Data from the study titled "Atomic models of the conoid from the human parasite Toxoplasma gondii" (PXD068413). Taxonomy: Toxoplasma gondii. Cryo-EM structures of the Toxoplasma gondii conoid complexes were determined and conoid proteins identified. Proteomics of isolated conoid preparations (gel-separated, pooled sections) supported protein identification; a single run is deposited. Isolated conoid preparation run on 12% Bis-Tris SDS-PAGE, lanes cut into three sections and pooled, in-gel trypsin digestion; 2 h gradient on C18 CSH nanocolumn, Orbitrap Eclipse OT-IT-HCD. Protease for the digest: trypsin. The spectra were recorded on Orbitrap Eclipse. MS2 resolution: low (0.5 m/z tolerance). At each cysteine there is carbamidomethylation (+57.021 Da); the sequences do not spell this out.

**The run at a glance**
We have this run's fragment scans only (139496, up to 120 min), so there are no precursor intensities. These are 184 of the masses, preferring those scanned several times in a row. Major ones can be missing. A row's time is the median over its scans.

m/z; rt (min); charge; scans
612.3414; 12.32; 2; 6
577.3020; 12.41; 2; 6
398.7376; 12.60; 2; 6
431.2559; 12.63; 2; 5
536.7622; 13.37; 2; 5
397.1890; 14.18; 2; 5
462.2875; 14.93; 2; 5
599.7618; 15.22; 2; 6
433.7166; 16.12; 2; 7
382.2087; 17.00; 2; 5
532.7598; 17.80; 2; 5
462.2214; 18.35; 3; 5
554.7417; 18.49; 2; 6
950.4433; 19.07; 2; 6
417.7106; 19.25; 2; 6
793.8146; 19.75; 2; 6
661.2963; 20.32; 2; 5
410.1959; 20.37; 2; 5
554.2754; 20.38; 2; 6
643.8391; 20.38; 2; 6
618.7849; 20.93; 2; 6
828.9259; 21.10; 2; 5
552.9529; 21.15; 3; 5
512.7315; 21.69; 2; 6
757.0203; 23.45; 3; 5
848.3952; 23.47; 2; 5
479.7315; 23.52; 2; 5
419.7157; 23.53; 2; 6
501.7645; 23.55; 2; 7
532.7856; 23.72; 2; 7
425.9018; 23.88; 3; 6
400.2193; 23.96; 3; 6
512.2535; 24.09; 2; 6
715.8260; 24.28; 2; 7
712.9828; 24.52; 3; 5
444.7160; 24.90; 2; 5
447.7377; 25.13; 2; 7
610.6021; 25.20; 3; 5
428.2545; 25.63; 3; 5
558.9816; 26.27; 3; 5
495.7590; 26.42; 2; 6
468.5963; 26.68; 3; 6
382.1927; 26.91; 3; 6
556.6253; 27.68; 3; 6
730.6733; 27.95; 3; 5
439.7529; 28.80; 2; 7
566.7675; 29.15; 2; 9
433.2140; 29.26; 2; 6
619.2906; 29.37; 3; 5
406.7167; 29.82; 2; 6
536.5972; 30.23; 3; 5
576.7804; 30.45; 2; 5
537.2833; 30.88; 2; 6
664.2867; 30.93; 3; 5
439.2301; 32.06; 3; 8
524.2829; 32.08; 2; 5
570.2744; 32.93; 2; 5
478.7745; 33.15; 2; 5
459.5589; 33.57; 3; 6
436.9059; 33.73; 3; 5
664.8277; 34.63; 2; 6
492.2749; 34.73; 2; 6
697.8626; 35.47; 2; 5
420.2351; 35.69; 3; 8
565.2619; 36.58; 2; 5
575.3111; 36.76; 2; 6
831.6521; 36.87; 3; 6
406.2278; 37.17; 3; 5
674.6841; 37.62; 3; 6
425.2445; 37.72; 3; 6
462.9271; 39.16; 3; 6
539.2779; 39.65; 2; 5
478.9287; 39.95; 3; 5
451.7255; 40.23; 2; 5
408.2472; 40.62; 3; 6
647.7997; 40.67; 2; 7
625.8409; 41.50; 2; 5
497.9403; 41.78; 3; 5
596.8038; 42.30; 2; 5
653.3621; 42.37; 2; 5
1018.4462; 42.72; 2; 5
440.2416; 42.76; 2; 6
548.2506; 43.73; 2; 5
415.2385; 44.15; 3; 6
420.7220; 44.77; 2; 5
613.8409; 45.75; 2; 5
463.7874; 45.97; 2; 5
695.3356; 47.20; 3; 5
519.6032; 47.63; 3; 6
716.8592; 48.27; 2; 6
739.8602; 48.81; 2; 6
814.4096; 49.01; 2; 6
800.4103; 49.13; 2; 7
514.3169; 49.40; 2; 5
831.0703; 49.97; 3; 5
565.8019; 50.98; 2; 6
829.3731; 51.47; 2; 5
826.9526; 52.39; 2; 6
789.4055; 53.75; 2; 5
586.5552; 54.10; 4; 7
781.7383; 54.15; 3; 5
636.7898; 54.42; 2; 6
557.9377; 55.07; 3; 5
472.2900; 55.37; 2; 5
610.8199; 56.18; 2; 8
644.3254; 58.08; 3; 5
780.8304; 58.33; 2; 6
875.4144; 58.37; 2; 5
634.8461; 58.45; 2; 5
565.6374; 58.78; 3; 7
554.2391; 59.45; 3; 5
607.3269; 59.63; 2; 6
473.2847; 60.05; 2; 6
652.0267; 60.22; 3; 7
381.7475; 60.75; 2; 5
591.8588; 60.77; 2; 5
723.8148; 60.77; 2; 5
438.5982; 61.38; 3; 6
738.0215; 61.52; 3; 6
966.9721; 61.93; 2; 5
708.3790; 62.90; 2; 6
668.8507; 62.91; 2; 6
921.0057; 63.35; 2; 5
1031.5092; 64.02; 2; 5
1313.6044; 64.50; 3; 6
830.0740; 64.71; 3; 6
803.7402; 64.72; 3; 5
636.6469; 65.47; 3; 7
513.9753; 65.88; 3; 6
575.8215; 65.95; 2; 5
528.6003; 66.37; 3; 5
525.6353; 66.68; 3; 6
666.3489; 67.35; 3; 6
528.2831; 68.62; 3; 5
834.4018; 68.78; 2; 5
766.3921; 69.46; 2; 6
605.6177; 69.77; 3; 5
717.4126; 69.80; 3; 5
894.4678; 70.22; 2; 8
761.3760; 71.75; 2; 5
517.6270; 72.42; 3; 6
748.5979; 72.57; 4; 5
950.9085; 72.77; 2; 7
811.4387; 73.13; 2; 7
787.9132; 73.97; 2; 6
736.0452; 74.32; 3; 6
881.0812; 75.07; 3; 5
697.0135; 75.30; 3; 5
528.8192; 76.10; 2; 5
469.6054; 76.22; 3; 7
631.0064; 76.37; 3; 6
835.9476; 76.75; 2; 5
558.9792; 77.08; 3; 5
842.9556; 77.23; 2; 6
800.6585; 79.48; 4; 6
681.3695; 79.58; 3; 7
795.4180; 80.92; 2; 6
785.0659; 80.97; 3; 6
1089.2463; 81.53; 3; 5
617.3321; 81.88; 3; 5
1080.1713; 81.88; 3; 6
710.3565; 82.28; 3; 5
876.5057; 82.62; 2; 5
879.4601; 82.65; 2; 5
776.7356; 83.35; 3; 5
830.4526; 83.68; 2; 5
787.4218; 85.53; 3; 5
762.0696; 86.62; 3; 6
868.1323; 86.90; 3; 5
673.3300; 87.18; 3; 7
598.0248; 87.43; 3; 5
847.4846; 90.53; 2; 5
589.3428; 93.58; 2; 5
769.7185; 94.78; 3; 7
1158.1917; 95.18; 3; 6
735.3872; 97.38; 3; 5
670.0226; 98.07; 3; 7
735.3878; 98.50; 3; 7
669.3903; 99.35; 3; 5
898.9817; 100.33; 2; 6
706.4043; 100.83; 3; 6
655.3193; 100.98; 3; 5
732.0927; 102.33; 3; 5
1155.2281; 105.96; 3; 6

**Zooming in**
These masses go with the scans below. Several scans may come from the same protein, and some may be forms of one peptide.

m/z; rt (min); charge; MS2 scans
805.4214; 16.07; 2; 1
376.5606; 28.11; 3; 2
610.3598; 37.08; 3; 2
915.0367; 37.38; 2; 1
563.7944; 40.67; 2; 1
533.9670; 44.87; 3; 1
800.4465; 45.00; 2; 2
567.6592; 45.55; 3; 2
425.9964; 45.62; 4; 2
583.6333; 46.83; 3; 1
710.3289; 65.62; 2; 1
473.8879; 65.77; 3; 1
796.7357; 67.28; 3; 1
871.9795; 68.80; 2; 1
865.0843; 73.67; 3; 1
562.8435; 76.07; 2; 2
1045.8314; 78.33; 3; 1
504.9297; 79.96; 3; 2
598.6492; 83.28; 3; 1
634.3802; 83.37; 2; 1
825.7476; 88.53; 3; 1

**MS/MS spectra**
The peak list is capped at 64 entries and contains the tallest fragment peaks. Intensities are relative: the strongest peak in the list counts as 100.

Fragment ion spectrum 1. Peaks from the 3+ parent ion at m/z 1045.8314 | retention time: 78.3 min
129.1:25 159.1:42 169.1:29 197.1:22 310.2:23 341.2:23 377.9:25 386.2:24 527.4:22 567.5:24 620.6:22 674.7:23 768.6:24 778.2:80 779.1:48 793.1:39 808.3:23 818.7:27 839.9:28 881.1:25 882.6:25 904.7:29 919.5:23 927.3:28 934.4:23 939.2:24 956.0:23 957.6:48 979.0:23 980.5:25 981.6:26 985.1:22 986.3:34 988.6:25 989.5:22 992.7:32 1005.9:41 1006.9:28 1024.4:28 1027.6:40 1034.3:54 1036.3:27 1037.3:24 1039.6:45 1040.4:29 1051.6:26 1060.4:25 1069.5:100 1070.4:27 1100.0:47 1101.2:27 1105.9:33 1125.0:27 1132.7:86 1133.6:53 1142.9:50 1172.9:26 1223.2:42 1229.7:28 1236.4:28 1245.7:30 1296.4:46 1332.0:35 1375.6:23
Peptide candidates:
#1 QAWSAFCFPASGPLPADKAPPESSSVAACK at M+1 (about even)
Source protein: Uncharacterized protein (TGME49_304640, A0A125YTH9), if the peptide is right
Peak labels:
  129.1 y1-H2O
  159.1 immonium W
  386.2 b3
  808.3 y16++
  957.6 b18-H2O++
  980.5 b8-H2O
  985.1 y20++
  1039.6 precursor-H2O+++
  1069.5 y22++
  1132.7 y11
  1133.6 y11 isotope
  1142.9 y23++
  1296.4 y25++
  1332.0 y26++
  1375.6 y27++

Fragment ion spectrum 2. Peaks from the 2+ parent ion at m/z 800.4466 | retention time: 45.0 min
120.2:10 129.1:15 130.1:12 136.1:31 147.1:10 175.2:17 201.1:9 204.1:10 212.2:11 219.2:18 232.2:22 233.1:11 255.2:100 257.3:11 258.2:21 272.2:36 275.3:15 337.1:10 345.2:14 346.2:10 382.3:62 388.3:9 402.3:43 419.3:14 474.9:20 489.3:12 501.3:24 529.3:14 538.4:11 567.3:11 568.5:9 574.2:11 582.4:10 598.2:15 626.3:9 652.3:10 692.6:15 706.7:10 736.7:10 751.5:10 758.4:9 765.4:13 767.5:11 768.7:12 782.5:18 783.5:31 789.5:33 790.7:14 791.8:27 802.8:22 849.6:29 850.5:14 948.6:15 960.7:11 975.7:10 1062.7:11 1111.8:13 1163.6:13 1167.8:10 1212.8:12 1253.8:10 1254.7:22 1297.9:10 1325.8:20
Peptide candidates:
#1 RNVPAPVDVYTIQK (almost certain)
Source protein: Alveolin domain containing intermediate filament IMC12 (IMC12, A0A125YQN0)
Peak labels:
  129.1 a1 or y1-H2O
  136.1 immonium Y
  147.1 y1
  257.3 y2-H2O
  258.2 y2-NH3
  275.3 y2
  388.3 y3
  489.3 y4
  538.4 b5
  652.3 y5
  751.5 y6
  791.8 precursor-H2O++
  849.6 b8
  850.5 b8 isotope
  948.6 b9
  1062.7 y9
  1111.8 b10
  1212.8 b11 or y11-H2O
  1325.8 b12

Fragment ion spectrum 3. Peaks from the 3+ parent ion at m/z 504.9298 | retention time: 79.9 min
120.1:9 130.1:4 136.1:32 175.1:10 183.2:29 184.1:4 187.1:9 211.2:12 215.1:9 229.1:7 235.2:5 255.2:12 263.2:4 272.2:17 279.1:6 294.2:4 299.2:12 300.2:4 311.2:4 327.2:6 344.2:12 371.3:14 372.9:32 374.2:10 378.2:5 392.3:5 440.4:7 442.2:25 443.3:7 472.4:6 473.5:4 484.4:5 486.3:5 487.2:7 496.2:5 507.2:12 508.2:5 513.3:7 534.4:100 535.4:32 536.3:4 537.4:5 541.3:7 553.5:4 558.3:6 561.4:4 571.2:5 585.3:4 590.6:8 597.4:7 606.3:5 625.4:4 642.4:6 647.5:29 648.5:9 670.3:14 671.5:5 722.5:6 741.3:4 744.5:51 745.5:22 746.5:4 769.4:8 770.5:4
Peptide candidates:
#1 YYDVEVPIYVPR (almost certain)
Source protein: Alveolin domain containing intermediate filament IMC12 (IMC12, A0A125YQN0)
Peak labels:
  136.1 immonium Y
  175.1 y1
  255.2 y2-NH3
  272.2 y2
  299.2 a2
  327.2 b2
  371.3 y3
  372.9 y6++
  442.2 b3
  443.3 b3 isotope
  534.4 y4
  535.4 y4 isotope
  541.3 b4
  647.5 y5
  648.5 y5 isotope
  670.3 b5
  744.5 y6
  745.5 y6 isotope
  769.4 b6
  770.5 b6 isotope

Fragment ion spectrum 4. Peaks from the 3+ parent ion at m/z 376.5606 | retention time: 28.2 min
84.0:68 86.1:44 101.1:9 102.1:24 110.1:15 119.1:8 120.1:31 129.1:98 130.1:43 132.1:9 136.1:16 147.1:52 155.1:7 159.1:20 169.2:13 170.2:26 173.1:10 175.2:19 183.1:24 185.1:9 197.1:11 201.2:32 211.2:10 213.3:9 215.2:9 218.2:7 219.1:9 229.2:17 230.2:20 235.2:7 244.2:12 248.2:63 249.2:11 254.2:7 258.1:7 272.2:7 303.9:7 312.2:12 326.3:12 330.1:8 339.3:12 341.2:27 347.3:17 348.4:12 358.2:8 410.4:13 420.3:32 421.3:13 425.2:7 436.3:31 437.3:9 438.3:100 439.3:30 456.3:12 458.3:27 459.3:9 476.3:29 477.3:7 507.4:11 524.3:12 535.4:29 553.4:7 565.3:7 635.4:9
Peptide candidates:
#1 EVKVPVEVTK (almost certain)
Source protein: Alveolin domain containing intermediate filament IMC12 (IMC12, A0A125YQN0)
Peak labels:
  129.1 y1-H2O
  147.1 y1
  201.2 a2
  211.2 b2-H2O
  229.2 b2
  230.2 y2-H2O
  248.2 y2
  339.3 b3-H2O
  347.3 y3
  438.3 b4-H2O
  439.3 b4-H2O isotope
  456.3 b4
  458.3 y4-H2O
  476.3 y4
  477.3 y4 isotope
  535.4 b5-H2O
  553.4 b5

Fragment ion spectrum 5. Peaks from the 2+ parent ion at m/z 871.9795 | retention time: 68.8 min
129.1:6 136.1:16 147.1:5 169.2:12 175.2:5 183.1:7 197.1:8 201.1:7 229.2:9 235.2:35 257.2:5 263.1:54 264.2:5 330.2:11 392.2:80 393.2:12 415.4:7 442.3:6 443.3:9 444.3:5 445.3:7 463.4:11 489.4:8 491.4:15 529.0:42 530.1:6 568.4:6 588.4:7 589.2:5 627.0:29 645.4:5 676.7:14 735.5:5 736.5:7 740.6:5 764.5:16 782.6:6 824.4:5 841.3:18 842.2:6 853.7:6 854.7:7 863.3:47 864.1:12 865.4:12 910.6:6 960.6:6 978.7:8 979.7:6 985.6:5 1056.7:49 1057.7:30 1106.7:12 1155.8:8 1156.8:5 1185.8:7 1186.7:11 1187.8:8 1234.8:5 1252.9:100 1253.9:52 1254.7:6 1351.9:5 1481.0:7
Peptide candidates:
#1 YVEVPVPSHFVTLQK (almost certain)
Source protein: Alveolin domain containing intermediate filament IMC12 (IMC12, A0A125YQN0)
Peak labels:
  147.1 y1
  235.2 a2
  257.2 y2-H2O
  263.1 b2
  392.2 b3
  393.2 b3 isotope
  463.4 a4
  489.4 y4
  491.4 b4
  529.0 y9++
  627.0 y11++
  676.7 y12++
  735.5 y6
  853.7 b8-H2O
  854.7 y7-H2O
  863.3 precursor-H2O++
  1056.7 y9
  1057.7 y9 isotope
  1234.8 y11-H2O
  1252.9 y11
  1253.9 y11 isotope
  1351.9 y12
  1481.0 y13

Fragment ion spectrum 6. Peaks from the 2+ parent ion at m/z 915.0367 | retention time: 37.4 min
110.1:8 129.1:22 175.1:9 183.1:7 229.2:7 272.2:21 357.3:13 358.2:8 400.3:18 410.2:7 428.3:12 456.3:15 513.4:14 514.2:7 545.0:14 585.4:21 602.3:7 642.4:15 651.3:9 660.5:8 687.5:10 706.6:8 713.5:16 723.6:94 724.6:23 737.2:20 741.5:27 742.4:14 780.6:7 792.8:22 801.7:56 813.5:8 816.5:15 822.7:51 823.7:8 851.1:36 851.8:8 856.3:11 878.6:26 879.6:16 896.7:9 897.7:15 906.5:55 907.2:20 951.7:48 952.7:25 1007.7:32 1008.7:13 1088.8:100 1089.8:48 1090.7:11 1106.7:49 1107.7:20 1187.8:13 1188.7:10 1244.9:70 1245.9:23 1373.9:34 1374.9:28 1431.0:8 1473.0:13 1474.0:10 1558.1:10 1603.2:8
Peptide candidates:
#1 KVEVEGVHEVPIIKPR (almost certain)
Source protein: Alveolin domain containing intermediate filament IMC12 (IMC12, A0A125YQN0)
Peak labels:
  110.1 immonium H
  175.1 y1
  272.2 y2
  357.3 b3
  400.3 y3
  428.3 a4
  456.3 b4
  513.4 y4
  545.0 y9++ or b10-H2O++
  585.4 b5
  602.3 b11++
  642.4 b6
  687.5 y12++
  706.6 y6-NH3
  713.5 a7
  723.6 y6
  724.6 y6 isotope
  737.2 y13++
  741.5 b7
  742.4 b7 isotope
  792.8 y14-H2O++
  801.7 y14++
  822.7 y7
  823.7 y7 isotope
  851.1 y15++
  878.6 b8
  879.6 b8 isotope
  906.5 precursor-H2O++
  951.7 y8
  952.7 y8 isotope
  1007.7 b9
  1008.7 b9 isotope
  1088.8 y9
  1089.8 y9 isotope
  1106.7 b10
  1107.7 b10 isotope
  1187.8 y10
  1188.7 y10 isotope
  1244.9 y11
  1245.9 y11 isotope
  1373.9 y12
  1374.9 y12 isotope
  1473.0 y13
  1474.0 y13 isotope
  1558.1 b14

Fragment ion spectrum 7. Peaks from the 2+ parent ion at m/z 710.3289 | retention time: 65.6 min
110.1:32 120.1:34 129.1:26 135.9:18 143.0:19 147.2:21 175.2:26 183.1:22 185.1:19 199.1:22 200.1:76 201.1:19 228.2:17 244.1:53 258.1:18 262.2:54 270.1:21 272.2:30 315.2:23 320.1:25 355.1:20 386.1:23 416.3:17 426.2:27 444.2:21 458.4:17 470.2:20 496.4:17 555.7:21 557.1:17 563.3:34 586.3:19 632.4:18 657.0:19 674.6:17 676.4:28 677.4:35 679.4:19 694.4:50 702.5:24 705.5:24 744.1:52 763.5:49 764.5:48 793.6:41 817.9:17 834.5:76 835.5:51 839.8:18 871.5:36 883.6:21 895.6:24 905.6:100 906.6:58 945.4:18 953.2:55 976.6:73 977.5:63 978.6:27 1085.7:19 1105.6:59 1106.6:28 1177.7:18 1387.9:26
Peptide candidates:
#1 GDAAEAAASLWDSR (almost certain)
Source protein: Uncharacterized protein (TGME49_304640, A0A125YTH9)
Peak labels:
  175.2 y1
  244.1 b3
  262.2 y2
  315.2 b4
  416.3 a5
  426.2 b5-H2O
  444.2 b5
  563.3 y4
  586.3 b7
  676.4 y5
  763.5 y6
  834.5 y7
  835.5 y7 isotope
  905.6 y8
  906.6 y8 isotope
  976.6 y9
  1105.6 y10
  1106.6 y10 isotope

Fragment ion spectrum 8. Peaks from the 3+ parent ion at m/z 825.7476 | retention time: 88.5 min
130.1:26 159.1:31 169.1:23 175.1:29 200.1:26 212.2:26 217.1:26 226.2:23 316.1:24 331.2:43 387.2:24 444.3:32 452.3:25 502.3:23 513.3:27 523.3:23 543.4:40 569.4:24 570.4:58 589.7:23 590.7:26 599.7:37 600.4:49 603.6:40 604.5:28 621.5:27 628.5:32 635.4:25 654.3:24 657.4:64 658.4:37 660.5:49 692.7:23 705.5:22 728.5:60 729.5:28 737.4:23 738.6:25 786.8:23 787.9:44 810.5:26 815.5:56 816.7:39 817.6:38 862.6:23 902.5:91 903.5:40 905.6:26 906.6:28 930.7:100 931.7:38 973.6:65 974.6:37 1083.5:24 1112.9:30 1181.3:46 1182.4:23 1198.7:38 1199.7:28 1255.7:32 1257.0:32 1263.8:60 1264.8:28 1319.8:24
Peptide candidates:
#1 ESASLAGASFLWGPGAASSASGGPLAR (almost certain)
Source protein: Uncharacterized protein (TGME49_304640, A0A125YTH9)
Peak labels:
  159.1 immonium W
  175.1 y1
  217.1 b2
  513.3 y5
  570.4 y6
  599.7 y14++
  628.5 y15++
  657.4 y7
  728.5 y8
  729.5 y8 isotope
  815.5 y9
  902.5 y10
  903.5 y10 isotope
  930.7 y20++
  973.6 y11
  974.6 y11 isotope
  1198.7 y14
  1199.7 y14 isotope
  1255.7 y15

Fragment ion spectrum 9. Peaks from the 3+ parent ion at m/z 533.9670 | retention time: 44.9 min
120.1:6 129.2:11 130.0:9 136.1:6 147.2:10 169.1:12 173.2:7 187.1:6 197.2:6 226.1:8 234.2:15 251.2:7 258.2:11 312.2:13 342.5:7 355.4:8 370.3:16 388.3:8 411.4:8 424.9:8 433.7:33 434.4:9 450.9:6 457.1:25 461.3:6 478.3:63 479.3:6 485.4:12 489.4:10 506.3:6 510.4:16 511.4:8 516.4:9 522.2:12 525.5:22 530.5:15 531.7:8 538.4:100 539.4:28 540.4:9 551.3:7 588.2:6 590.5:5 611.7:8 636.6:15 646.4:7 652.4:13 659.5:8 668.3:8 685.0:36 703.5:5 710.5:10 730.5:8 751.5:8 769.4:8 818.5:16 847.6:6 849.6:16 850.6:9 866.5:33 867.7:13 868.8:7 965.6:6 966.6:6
Same neutral mass as scan 2, at another charge and at about the same time. Shared peaks include that scan's b5, b8, y1, y3, y4, y5 and y6.
Peptide candidates:
#1 RNVPAPVDVYTIQK (almost certain)
Source protein: Alveolin domain containing intermediate filament IMC12 (IMC12, A0A125YQN0)
Peak labels:
  129.2 a1 or y1-H2O
  147.2 y1
  234.2 b4++
  258.2 y2-NH3
  370.3 b3
  388.3 y3
  433.7 y7++
  489.4 y4
  510.4 a5
  538.4 b5
  539.4 b5 isotope
  652.4 y5
  751.5 y6
  849.6 b8
  850.6 b8 isotope
  866.5 y7
  867.7 y7 isotope
  965.6 y8

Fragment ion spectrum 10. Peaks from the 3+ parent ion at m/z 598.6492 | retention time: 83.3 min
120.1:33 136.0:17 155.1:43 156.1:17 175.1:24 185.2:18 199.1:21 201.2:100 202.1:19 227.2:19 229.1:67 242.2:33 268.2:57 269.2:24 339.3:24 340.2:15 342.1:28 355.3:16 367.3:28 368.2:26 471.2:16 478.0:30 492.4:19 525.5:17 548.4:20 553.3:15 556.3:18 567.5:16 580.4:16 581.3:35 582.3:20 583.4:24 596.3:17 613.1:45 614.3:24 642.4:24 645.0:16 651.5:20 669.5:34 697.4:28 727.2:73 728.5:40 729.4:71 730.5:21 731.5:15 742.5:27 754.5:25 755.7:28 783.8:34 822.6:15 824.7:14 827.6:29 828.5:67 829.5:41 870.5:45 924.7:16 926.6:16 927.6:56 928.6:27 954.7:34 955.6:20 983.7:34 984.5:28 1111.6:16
Peptide candidates:
#1 DLIDILQLQQACAHR (almost certain)
Source protein: Uncharacterized protein (TGME49_304640, A0A125YTH9)
Peak labels:
  175.1 y1
  201.2 a2
  229.1 b2
  342.1 b3
  492.4 y8++
  556.3 y9++
  596.3 y5-H2O
  613.1 y10++
  669.5 y11++
  697.4 b12-H2O++
  727.2 y12++
  742.5 y6
  783.8 y13++
  870.5 y7
  924.7 b8
  983.7 y8
  1111.6 y9

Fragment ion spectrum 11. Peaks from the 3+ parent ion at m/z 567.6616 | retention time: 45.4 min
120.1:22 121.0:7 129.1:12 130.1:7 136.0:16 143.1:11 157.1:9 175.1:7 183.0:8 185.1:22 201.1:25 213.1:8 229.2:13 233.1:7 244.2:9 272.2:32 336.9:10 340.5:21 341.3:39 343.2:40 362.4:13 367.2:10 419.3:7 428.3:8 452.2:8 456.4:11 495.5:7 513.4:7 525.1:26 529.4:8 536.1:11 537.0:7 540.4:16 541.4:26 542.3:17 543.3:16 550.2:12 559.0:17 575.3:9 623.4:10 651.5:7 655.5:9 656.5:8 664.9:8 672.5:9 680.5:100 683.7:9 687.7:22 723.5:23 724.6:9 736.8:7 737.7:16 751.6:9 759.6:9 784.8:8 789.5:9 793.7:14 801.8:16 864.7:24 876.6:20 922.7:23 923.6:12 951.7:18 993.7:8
Compared with scan 6, this peptide measures about 128.10 Da lighter. Recurring here: that scan's y1, y2, y4, y6, y8, y12++, y13++ and y14++. Moved by the same mass: scan 6's b3 to 229.2 (b2 here).
Peptide candidates:
#1 VEVEGVHEVPIIKPR (almost certain)
Source protein: Alveolin domain containing intermediate filament IMC12 (IMC12, A0A125YQN0)
Peak labels:
  157.1 y1-H2O
  175.1 y1
  229.2 b2
  272.2 y2
  362.4 y6++
  495.5 y4-H2O
  513.4 y4
  651.5 b12++
  687.7 y12++
  723.5 y6
  724.6 y6 isotope
  736.8 y13++
  801.8 y14++
  951.7 y8

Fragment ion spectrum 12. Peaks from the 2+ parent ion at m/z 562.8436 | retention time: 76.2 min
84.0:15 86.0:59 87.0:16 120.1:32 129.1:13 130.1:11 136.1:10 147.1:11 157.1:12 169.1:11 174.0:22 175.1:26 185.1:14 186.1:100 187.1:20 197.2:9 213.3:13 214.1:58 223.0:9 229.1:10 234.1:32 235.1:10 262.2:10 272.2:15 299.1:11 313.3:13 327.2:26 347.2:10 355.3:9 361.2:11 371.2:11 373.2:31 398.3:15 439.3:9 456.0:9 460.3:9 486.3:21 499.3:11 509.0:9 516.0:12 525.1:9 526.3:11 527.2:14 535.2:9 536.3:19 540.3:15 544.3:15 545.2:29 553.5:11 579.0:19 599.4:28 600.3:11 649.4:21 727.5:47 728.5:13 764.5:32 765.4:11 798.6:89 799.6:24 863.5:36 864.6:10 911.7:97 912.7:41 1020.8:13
Peptide candidates:
#1 NVLAQLLTPR (almost certain)
Source protein: Uncharacterized protein (TGME49_304640, A0A125YTH9)
Peak labels:
  86.0 immonium L/I
  157.1 y1-H2O
  175.1 y1
  186.1 a2
  197.2 b2-NH3
  214.1 b2
  272.2 y2
  327.2 b3
  355.3 y3-H2O or y6-H2O++
  373.2 y3
  398.3 b4
  486.3 y4
  526.3 b5
  599.4 y5
  600.3 y5 isotope
  727.5 y6
  728.5 y6 isotope
  798.6 y7
  799.6 y7 isotope
  911.7 y8
  912.7 y8 isotope

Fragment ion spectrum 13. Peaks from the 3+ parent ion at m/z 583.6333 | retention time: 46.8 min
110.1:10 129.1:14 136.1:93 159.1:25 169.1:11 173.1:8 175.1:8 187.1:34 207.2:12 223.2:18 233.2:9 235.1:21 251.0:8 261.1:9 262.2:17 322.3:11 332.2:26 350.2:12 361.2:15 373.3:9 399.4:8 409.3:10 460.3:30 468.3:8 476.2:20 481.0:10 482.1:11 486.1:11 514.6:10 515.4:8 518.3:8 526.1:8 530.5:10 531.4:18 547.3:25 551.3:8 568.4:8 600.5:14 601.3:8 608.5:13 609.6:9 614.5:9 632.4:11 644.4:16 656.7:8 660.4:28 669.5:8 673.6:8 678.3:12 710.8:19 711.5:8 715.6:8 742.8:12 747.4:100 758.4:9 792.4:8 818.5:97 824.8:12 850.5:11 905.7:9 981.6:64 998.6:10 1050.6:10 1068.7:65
Peptide candidates:
#1 KDEM[Oxidation]QVSLSALAPTSR (almost certain)
Source protein: Uncharacterized protein (TGME49_304640, A0A125YTH9)
Peak labels:
  175.1 y1
  187.1 b3++
  262.2 y2
  373.3 b3
  460.3 y4
  531.4 y5
  551.3 y11++
  644.4 y6
  715.6 y7
  747.4 b6

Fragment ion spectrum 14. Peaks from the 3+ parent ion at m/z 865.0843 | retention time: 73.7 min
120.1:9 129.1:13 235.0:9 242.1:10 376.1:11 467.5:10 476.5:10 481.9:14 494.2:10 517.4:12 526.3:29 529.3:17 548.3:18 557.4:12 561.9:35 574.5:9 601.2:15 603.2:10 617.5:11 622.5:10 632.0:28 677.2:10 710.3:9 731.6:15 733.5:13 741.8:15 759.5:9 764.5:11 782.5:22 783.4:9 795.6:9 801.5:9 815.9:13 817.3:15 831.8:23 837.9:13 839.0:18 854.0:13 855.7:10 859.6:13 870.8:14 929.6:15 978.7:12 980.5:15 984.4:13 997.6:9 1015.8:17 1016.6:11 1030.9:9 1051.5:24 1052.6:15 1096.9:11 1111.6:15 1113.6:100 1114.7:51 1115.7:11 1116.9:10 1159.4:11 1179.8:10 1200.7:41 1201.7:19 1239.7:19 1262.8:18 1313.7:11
Peptide candidates:
#1 RLEAFM[Oxidation]SEAAASLSPSFSSQSFAR (highly likely)
Source protein: Uncharacterized protein (TGME49_304640, A0A125YTH9)
Peak labels:
  120.1 immonium F
  526.3 b9++
  557.4 y10++
  561.9 b10++
  617.5 b5
  632.0 b12-H2O++
  764.5 b6
  782.5 y7
  783.4 y7 isotope
  929.6 y8
  980.5 b8
  1016.6 y9
  1051.5 b9
  1052.6 b9 isotope
  1113.6 y10
  1114.7 y10 isotope
  1200.7 y11
  1201.7 y11 isotope
  1313.7 y12

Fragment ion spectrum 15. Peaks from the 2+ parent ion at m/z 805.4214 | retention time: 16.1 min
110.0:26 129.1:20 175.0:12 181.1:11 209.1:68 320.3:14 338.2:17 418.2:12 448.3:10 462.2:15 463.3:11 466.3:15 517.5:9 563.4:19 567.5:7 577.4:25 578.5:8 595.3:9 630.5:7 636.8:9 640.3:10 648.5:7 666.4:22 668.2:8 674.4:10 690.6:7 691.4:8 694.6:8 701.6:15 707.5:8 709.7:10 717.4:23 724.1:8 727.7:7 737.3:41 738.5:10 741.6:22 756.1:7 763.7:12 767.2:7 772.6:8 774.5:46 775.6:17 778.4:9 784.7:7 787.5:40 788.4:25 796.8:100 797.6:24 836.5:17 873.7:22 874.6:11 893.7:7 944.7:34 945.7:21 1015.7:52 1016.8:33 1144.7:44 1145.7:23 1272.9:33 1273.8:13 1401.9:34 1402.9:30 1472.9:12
Peptide candidates:
#1 HAEKEAAVGSLASSPR (almost certain)
Source protein: Alveolin domain containing intermediate filament IMC12 (IMC12, A0A125YQN0)
Peak labels:
  175.0 y1
  181.1 a2
  209.1 b2
  320.3 b3-H2O
  338.2 b3
  448.3 b4-H2O
  466.3 b4
  517.5 y5
  567.5 a5
  577.4 b5-H2O
  595.3 b5
  630.5 y6
  636.8 y13++
  648.5 b6-H2O
  666.4 b6
  701.6 y14++
  709.7 a7 or b15-H2O++
  717.4 y7
  737.3 b7 or y15++
  774.5 y8
  775.6 y8 isotope
  796.8 precursor-H2O++
  836.5 b8
  873.7 y9
  874.6 y9 isotope
  893.7 b9
  944.7 y10
  945.7 y10 isotope
  1015.7 y11
  1016.8 y11 isotope
  1144.7 y12
  1145.7 y12 isotope
  1272.9 y13
  1273.8 y13 isotope
  1401.9 y14
  1402.9 y14 isotope
  1472.9 y15

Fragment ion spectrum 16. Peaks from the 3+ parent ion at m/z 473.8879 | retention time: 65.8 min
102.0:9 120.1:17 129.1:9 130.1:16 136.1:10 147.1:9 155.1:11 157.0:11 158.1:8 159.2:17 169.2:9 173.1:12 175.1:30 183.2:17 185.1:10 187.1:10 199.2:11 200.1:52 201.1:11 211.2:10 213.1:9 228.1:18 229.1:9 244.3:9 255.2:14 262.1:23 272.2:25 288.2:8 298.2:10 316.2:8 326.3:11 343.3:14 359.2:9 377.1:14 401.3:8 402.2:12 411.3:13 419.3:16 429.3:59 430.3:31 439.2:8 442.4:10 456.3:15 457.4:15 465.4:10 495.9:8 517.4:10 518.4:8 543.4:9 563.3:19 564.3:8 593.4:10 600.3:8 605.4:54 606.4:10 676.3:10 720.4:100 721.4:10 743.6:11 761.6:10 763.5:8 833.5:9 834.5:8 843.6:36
The same neutral mass as scan 7, in a different charge state and at about the same time. Shared peaks include scan 7's y1, y2, y4, y5 and y6.
Peptide candidates:
#1 GDAAEAAASLWDSR (highly likely)
Source protein: Uncharacterized protein (TGME49_304640, A0A125YTH9)
Peak labels:
  155.1 b2-H2O
  159.2 immonium W
  173.1 b2
  175.1 y1
  244.3 b3 or y2-H2O
  262.1 y2
  359.2 y3-H2O
  377.1 y3
  429.3 b10++
  563.3 y4
  564.3 y4 isotope
  676.3 y5
  763.5 y6

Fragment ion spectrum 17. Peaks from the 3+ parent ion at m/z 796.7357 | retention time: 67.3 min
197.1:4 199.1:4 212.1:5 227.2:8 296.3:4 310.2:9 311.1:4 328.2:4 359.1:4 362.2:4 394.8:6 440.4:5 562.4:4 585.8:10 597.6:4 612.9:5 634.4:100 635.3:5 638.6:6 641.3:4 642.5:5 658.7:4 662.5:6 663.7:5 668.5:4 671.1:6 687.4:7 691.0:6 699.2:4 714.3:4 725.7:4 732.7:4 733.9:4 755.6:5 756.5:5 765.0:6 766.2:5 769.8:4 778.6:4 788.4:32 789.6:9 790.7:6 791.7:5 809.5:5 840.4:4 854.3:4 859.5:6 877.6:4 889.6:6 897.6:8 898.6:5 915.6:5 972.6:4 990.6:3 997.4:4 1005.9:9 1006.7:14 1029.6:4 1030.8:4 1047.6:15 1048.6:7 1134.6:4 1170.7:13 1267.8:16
Peptide candidates:
#1 TPAWTVGTTPETVGTTPETVGTGK (highly likely)
Source protein: Uncharacterized protein (TGME49_304640, A0A125YTH9)
Peak labels:
  199.1 b2
  362.2 y4
  394.8 y8++
  562.4 y6
  612.9 b12-H2O++
  691.0 b14-H2O++
  788.4 y8
  789.6 y8 isotope
  889.6 y9
  897.6 b9-H2O
  898.6 b9-H2O isotope
  915.6 b9
  972.6 y10-H2O
  990.6 y10
  1029.6 y11-H2O
  1047.6 y11
  1048.6 y11 isotope

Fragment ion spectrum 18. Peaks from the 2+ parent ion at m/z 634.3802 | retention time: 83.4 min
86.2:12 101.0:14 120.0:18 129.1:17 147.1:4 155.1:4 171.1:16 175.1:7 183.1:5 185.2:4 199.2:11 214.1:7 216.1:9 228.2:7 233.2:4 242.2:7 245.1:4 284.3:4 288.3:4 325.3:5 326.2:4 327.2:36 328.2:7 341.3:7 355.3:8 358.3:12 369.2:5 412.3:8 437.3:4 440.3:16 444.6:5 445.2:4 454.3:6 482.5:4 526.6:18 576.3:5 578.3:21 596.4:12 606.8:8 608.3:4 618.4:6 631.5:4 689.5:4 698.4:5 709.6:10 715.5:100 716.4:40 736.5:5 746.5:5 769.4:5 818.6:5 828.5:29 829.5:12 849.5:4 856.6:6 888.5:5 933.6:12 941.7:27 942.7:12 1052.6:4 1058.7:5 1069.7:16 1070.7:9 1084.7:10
Peptide candidates:
#1 VVQLLPSWGLR (almost certain)
Source protein: Uncharacterized protein (TGME49_304640, A0A125YTH9)
Peak labels:
  86.2 immonium L/I
  171.1 a2
  175.1 y1
  199.2 b2
  288.3 y2
  327.2 b3
  358.3 y6++
  412.3 a4
  440.3 b4
  618.4 y5
  698.4 y6-NH3
  715.5 y6
  716.4 y6 isotope
  828.5 y7
  829.5 y7 isotope
  941.7 y8
  942.7 y8 isotope
  1052.6 y9-NH3
  1069.7 y9
  1070.7 y9 isotope

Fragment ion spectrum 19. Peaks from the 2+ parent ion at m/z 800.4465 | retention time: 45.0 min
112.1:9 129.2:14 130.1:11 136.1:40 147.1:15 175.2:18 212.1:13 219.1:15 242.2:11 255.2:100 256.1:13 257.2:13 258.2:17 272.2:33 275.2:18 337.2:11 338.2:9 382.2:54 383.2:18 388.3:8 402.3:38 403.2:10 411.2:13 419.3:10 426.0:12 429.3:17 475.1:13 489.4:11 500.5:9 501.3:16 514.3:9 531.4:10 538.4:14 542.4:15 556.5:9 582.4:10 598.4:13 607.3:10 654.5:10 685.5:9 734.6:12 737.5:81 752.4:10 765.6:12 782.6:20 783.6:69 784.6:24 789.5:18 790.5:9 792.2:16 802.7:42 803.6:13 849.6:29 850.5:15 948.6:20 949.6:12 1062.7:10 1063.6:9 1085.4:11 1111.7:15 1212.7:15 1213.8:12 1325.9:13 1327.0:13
Same precursor as scan 2 and at about the same time. Recurring here: scan 2's b9, b10, b12, y1, y2, y3, y4 and y9.
Peptide candidates:
#1 RNVPAPVDVYTIQK (almost certain)
Source protein: Alveolin domain containing intermediate filament IMC12 (IMC12, A0A125YQN0)
Peak labels:
  129.2 a1 or y1-H2O
  136.1 immonium Y
  147.1 y1
  257.2 y2-H2O
  258.2 y2-NH3
  275.2 y2
  388.3 y3
  489.4 y4
  538.4 b5
  556.5 b10++
  734.6 b7
  849.6 b8
  850.5 b8 isotope
  948.6 b9
  949.6 b9 isotope
  1062.7 y9
  1111.7 b10
  1212.7 b11
  1325.9 b12

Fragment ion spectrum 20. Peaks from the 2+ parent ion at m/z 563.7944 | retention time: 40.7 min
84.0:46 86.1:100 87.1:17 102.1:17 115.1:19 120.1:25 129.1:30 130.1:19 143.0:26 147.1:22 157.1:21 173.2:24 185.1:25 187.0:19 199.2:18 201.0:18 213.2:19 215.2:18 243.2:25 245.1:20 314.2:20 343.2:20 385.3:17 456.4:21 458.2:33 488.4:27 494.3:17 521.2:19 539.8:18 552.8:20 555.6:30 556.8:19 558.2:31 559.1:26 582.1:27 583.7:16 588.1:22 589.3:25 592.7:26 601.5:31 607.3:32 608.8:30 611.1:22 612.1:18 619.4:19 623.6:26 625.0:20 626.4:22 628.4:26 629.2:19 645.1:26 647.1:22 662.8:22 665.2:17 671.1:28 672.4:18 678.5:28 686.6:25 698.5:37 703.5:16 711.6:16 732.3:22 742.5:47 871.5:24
Peptide candidates:
#1 AALEAIYM[Oxidation]TK (almost certain)
Source protein: Uncharacterized protein (TGME49_304640, A0A125YTH9)
Peak labels:
  86.1 immonium L/I
  115.1 a2
  129.1 y1-H2O
  143.0 b2
  147.1 y1
  385.3 b4
  456.4 b5
  555.6 precursor-NH3++
  558.2 y4
  671.1 y5
  732.3 b7
  742.5 y6
  871.5 y7

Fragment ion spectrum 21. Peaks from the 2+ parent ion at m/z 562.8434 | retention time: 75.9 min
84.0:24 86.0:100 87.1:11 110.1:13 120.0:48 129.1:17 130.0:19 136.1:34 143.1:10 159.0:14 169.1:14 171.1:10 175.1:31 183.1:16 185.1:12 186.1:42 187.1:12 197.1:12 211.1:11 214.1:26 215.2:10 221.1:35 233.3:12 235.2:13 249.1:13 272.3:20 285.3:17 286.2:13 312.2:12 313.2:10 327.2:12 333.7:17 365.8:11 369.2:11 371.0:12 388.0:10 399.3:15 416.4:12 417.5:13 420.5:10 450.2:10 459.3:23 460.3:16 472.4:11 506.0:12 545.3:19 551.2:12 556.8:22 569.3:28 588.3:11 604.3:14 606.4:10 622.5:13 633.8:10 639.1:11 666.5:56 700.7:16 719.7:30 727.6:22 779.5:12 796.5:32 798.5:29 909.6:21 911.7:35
Same precursor as scan 12 and at about the same time. The peaks in common include that scan's b2, b3, y1, y2, y6, y7 and y8.
Peptide candidates:
#1 NVLAQLLTPR (almost certain)
Source protein: Uncharacterized protein (TGME49_304640, A0A125YTH9)
Peak labels:
  86.0 immonium L/I
  175.1 y1
  186.1 a2
  197.1 b2-NH3
  214.1 b2
  272.3 y2
  327.2 b3
  506.0 y9++
  727.6 y6
  798.5 y7
  911.7 y8

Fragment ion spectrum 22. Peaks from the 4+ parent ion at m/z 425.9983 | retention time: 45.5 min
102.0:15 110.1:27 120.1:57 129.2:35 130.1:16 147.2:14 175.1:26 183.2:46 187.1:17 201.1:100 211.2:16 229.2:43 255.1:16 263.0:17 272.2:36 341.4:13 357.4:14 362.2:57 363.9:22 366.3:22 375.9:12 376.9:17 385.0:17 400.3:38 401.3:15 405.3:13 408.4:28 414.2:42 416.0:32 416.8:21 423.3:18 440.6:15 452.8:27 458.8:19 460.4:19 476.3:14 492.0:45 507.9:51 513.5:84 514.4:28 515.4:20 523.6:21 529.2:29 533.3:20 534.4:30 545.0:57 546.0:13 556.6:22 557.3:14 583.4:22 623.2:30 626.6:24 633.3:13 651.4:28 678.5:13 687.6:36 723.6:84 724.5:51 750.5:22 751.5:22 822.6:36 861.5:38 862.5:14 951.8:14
The same neutral mass as scan 11, at another charge and at about the same time. The peaks in common include that scan's b2, b12++, y1, y2, y4, y6, y8 and y12++.
Peptide candidates:
#1 VEVEGVHEVPIIKPR (almost certain)
Source protein: Alveolin domain containing intermediate filament IMC12 (IMC12, A0A125YQN0)
Peak labels:
  110.1 immonium H
  175.1 y1
  201.1 a2
  211.2 b2-H2O
  229.2 b2
  272.2 y2
  363.9 y9+++
  375.9 b7++
  400.3 y3
  416.0 y11+++
  440.6 b8++
  476.3 y8++
  492.0 y13+++
  513.5 y4
  514.4 y4 isotope
  545.0 y9++
  623.2 y11++
  626.6 y5
  651.4 b12++
  687.6 y12++
  723.6 y6
  724.5 y6 isotope
  750.5 b7
  822.6 y7
  951.8 y8

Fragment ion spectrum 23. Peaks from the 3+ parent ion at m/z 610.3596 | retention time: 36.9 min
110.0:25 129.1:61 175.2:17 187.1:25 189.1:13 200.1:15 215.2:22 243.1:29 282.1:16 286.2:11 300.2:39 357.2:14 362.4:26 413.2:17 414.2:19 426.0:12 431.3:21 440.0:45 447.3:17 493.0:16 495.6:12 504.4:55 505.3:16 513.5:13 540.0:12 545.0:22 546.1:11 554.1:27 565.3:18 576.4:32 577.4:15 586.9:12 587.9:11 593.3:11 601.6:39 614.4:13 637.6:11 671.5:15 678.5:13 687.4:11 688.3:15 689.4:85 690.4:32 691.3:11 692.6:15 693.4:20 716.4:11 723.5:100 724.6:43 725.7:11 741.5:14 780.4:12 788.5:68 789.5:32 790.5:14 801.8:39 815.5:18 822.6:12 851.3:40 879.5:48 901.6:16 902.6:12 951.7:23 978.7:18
The same neutral mass as scan 6, in a different charge state and at about the same time. The peaks in common include that scan's y1, y4, y6, y7, y8, y12++, y14++ and y15++.
Peptide candidates:
#1 KVEVEGVHEVPIIKPR (almost certain)
Source protein: Alveolin domain containing intermediate filament IMC12 (IMC12, A0A125YQN0)
Peak labels:
  110.0 immonium H
  175.2 y1
  200.1 a2
  357.2 b3
  362.4 y6++ or b7-H2O++
  440.0 b8++
  504.4 b9++
  513.5 y4
  545.0 y9++ or b10-H2O++
  554.1 b10++
  687.4 y12++
  723.5 y6
  724.6 y6 isotope
  741.5 b7
  801.8 y14++
  822.6 y7
  851.3 y15++
  951.7 y8

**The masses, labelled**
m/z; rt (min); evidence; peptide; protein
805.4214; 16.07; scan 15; HAEKEAAVGSLASSPR; IMC12
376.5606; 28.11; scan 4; EVKVPVEVTK; IMC12
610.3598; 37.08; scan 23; KVEVEGVHEVPIIKPR; IMC12
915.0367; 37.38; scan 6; KVEVEGVHEVPIIKPR; IMC12
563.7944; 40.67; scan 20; AALEAIYM[Oxidation]TK; Uncharacterized protein (A0A125YTH9)
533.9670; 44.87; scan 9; RNVPAPVDVYTIQK; IMC12
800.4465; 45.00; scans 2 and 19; RNVPAPVDVYTIQK; IMC12
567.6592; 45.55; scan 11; VEVEGVHEVPIIKPR; IMC12
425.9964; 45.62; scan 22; VEVEGVHEVPIIKPR; IMC12
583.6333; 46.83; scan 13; KDEM[Oxidation]QVSLSALAPTSR; Uncharacterized protein (A0A125YTH9)
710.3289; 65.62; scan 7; GDAAEAAASLWDSR; Uncharacterized protein (A0A125YTH9)
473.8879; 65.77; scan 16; GDAAEAAASLWDSR; Uncharacterized protein (A0A125YTH9)
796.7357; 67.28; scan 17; TPAWTVGTTPETVGTTPETVGTGK; Uncharacterized protein (A0A125YTH9)
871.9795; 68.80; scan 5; YVEVPVPSHFVTLQK; IMC12
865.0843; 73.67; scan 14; RLEAFM[Oxidation]SEAAASLSPSFSSQSFAR; Uncharacterized protein (A0A125YTH9)
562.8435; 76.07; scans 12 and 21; NVLAQLLTPR; Uncharacterized protein (A0A125YTH9)
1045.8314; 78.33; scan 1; QAWSAFCFPASGPLPADKAPPESSSVAACK at M+1 (only a guess); Uncharacterized protein (A0A125YTH9), if the peptide is right
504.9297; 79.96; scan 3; YYDVEVPIYVPR; IMC12
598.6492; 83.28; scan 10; DLIDILQLQQACAHR; Uncharacterized protein (A0A125YTH9)
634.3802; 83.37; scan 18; VVQLLPSWGLR; Uncharacterized protein (A0A125YTH9)
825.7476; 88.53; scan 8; ESASLAGASFLWGPGAASSASGGPLAR; Uncharacterized protein (A0A125YTH9)

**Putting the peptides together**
- Scans 2, 3, 4, 5, 6, 9, 11, 15, 19, 22 and 23: 7 peptides of Alveolin domain containing intermediate filament IMC12 (IMC12, A0A125YQN0). These scans cover residues 53-62, 67-82, 92-105, 115-141 and 237-252 of its 277 residues.
- Scans 7, 8, 10, 12, 13, 14, 16, 17, 18, 20 and 21: 9 peptides of Uncharacterized protein (TGME49_304640, A0A125YTH9). These scans cover residues 23-32, 216-280, 357-382, 396-406, 456-470 and 490-513 of its 1167 residues. Scan 1 may belong here too.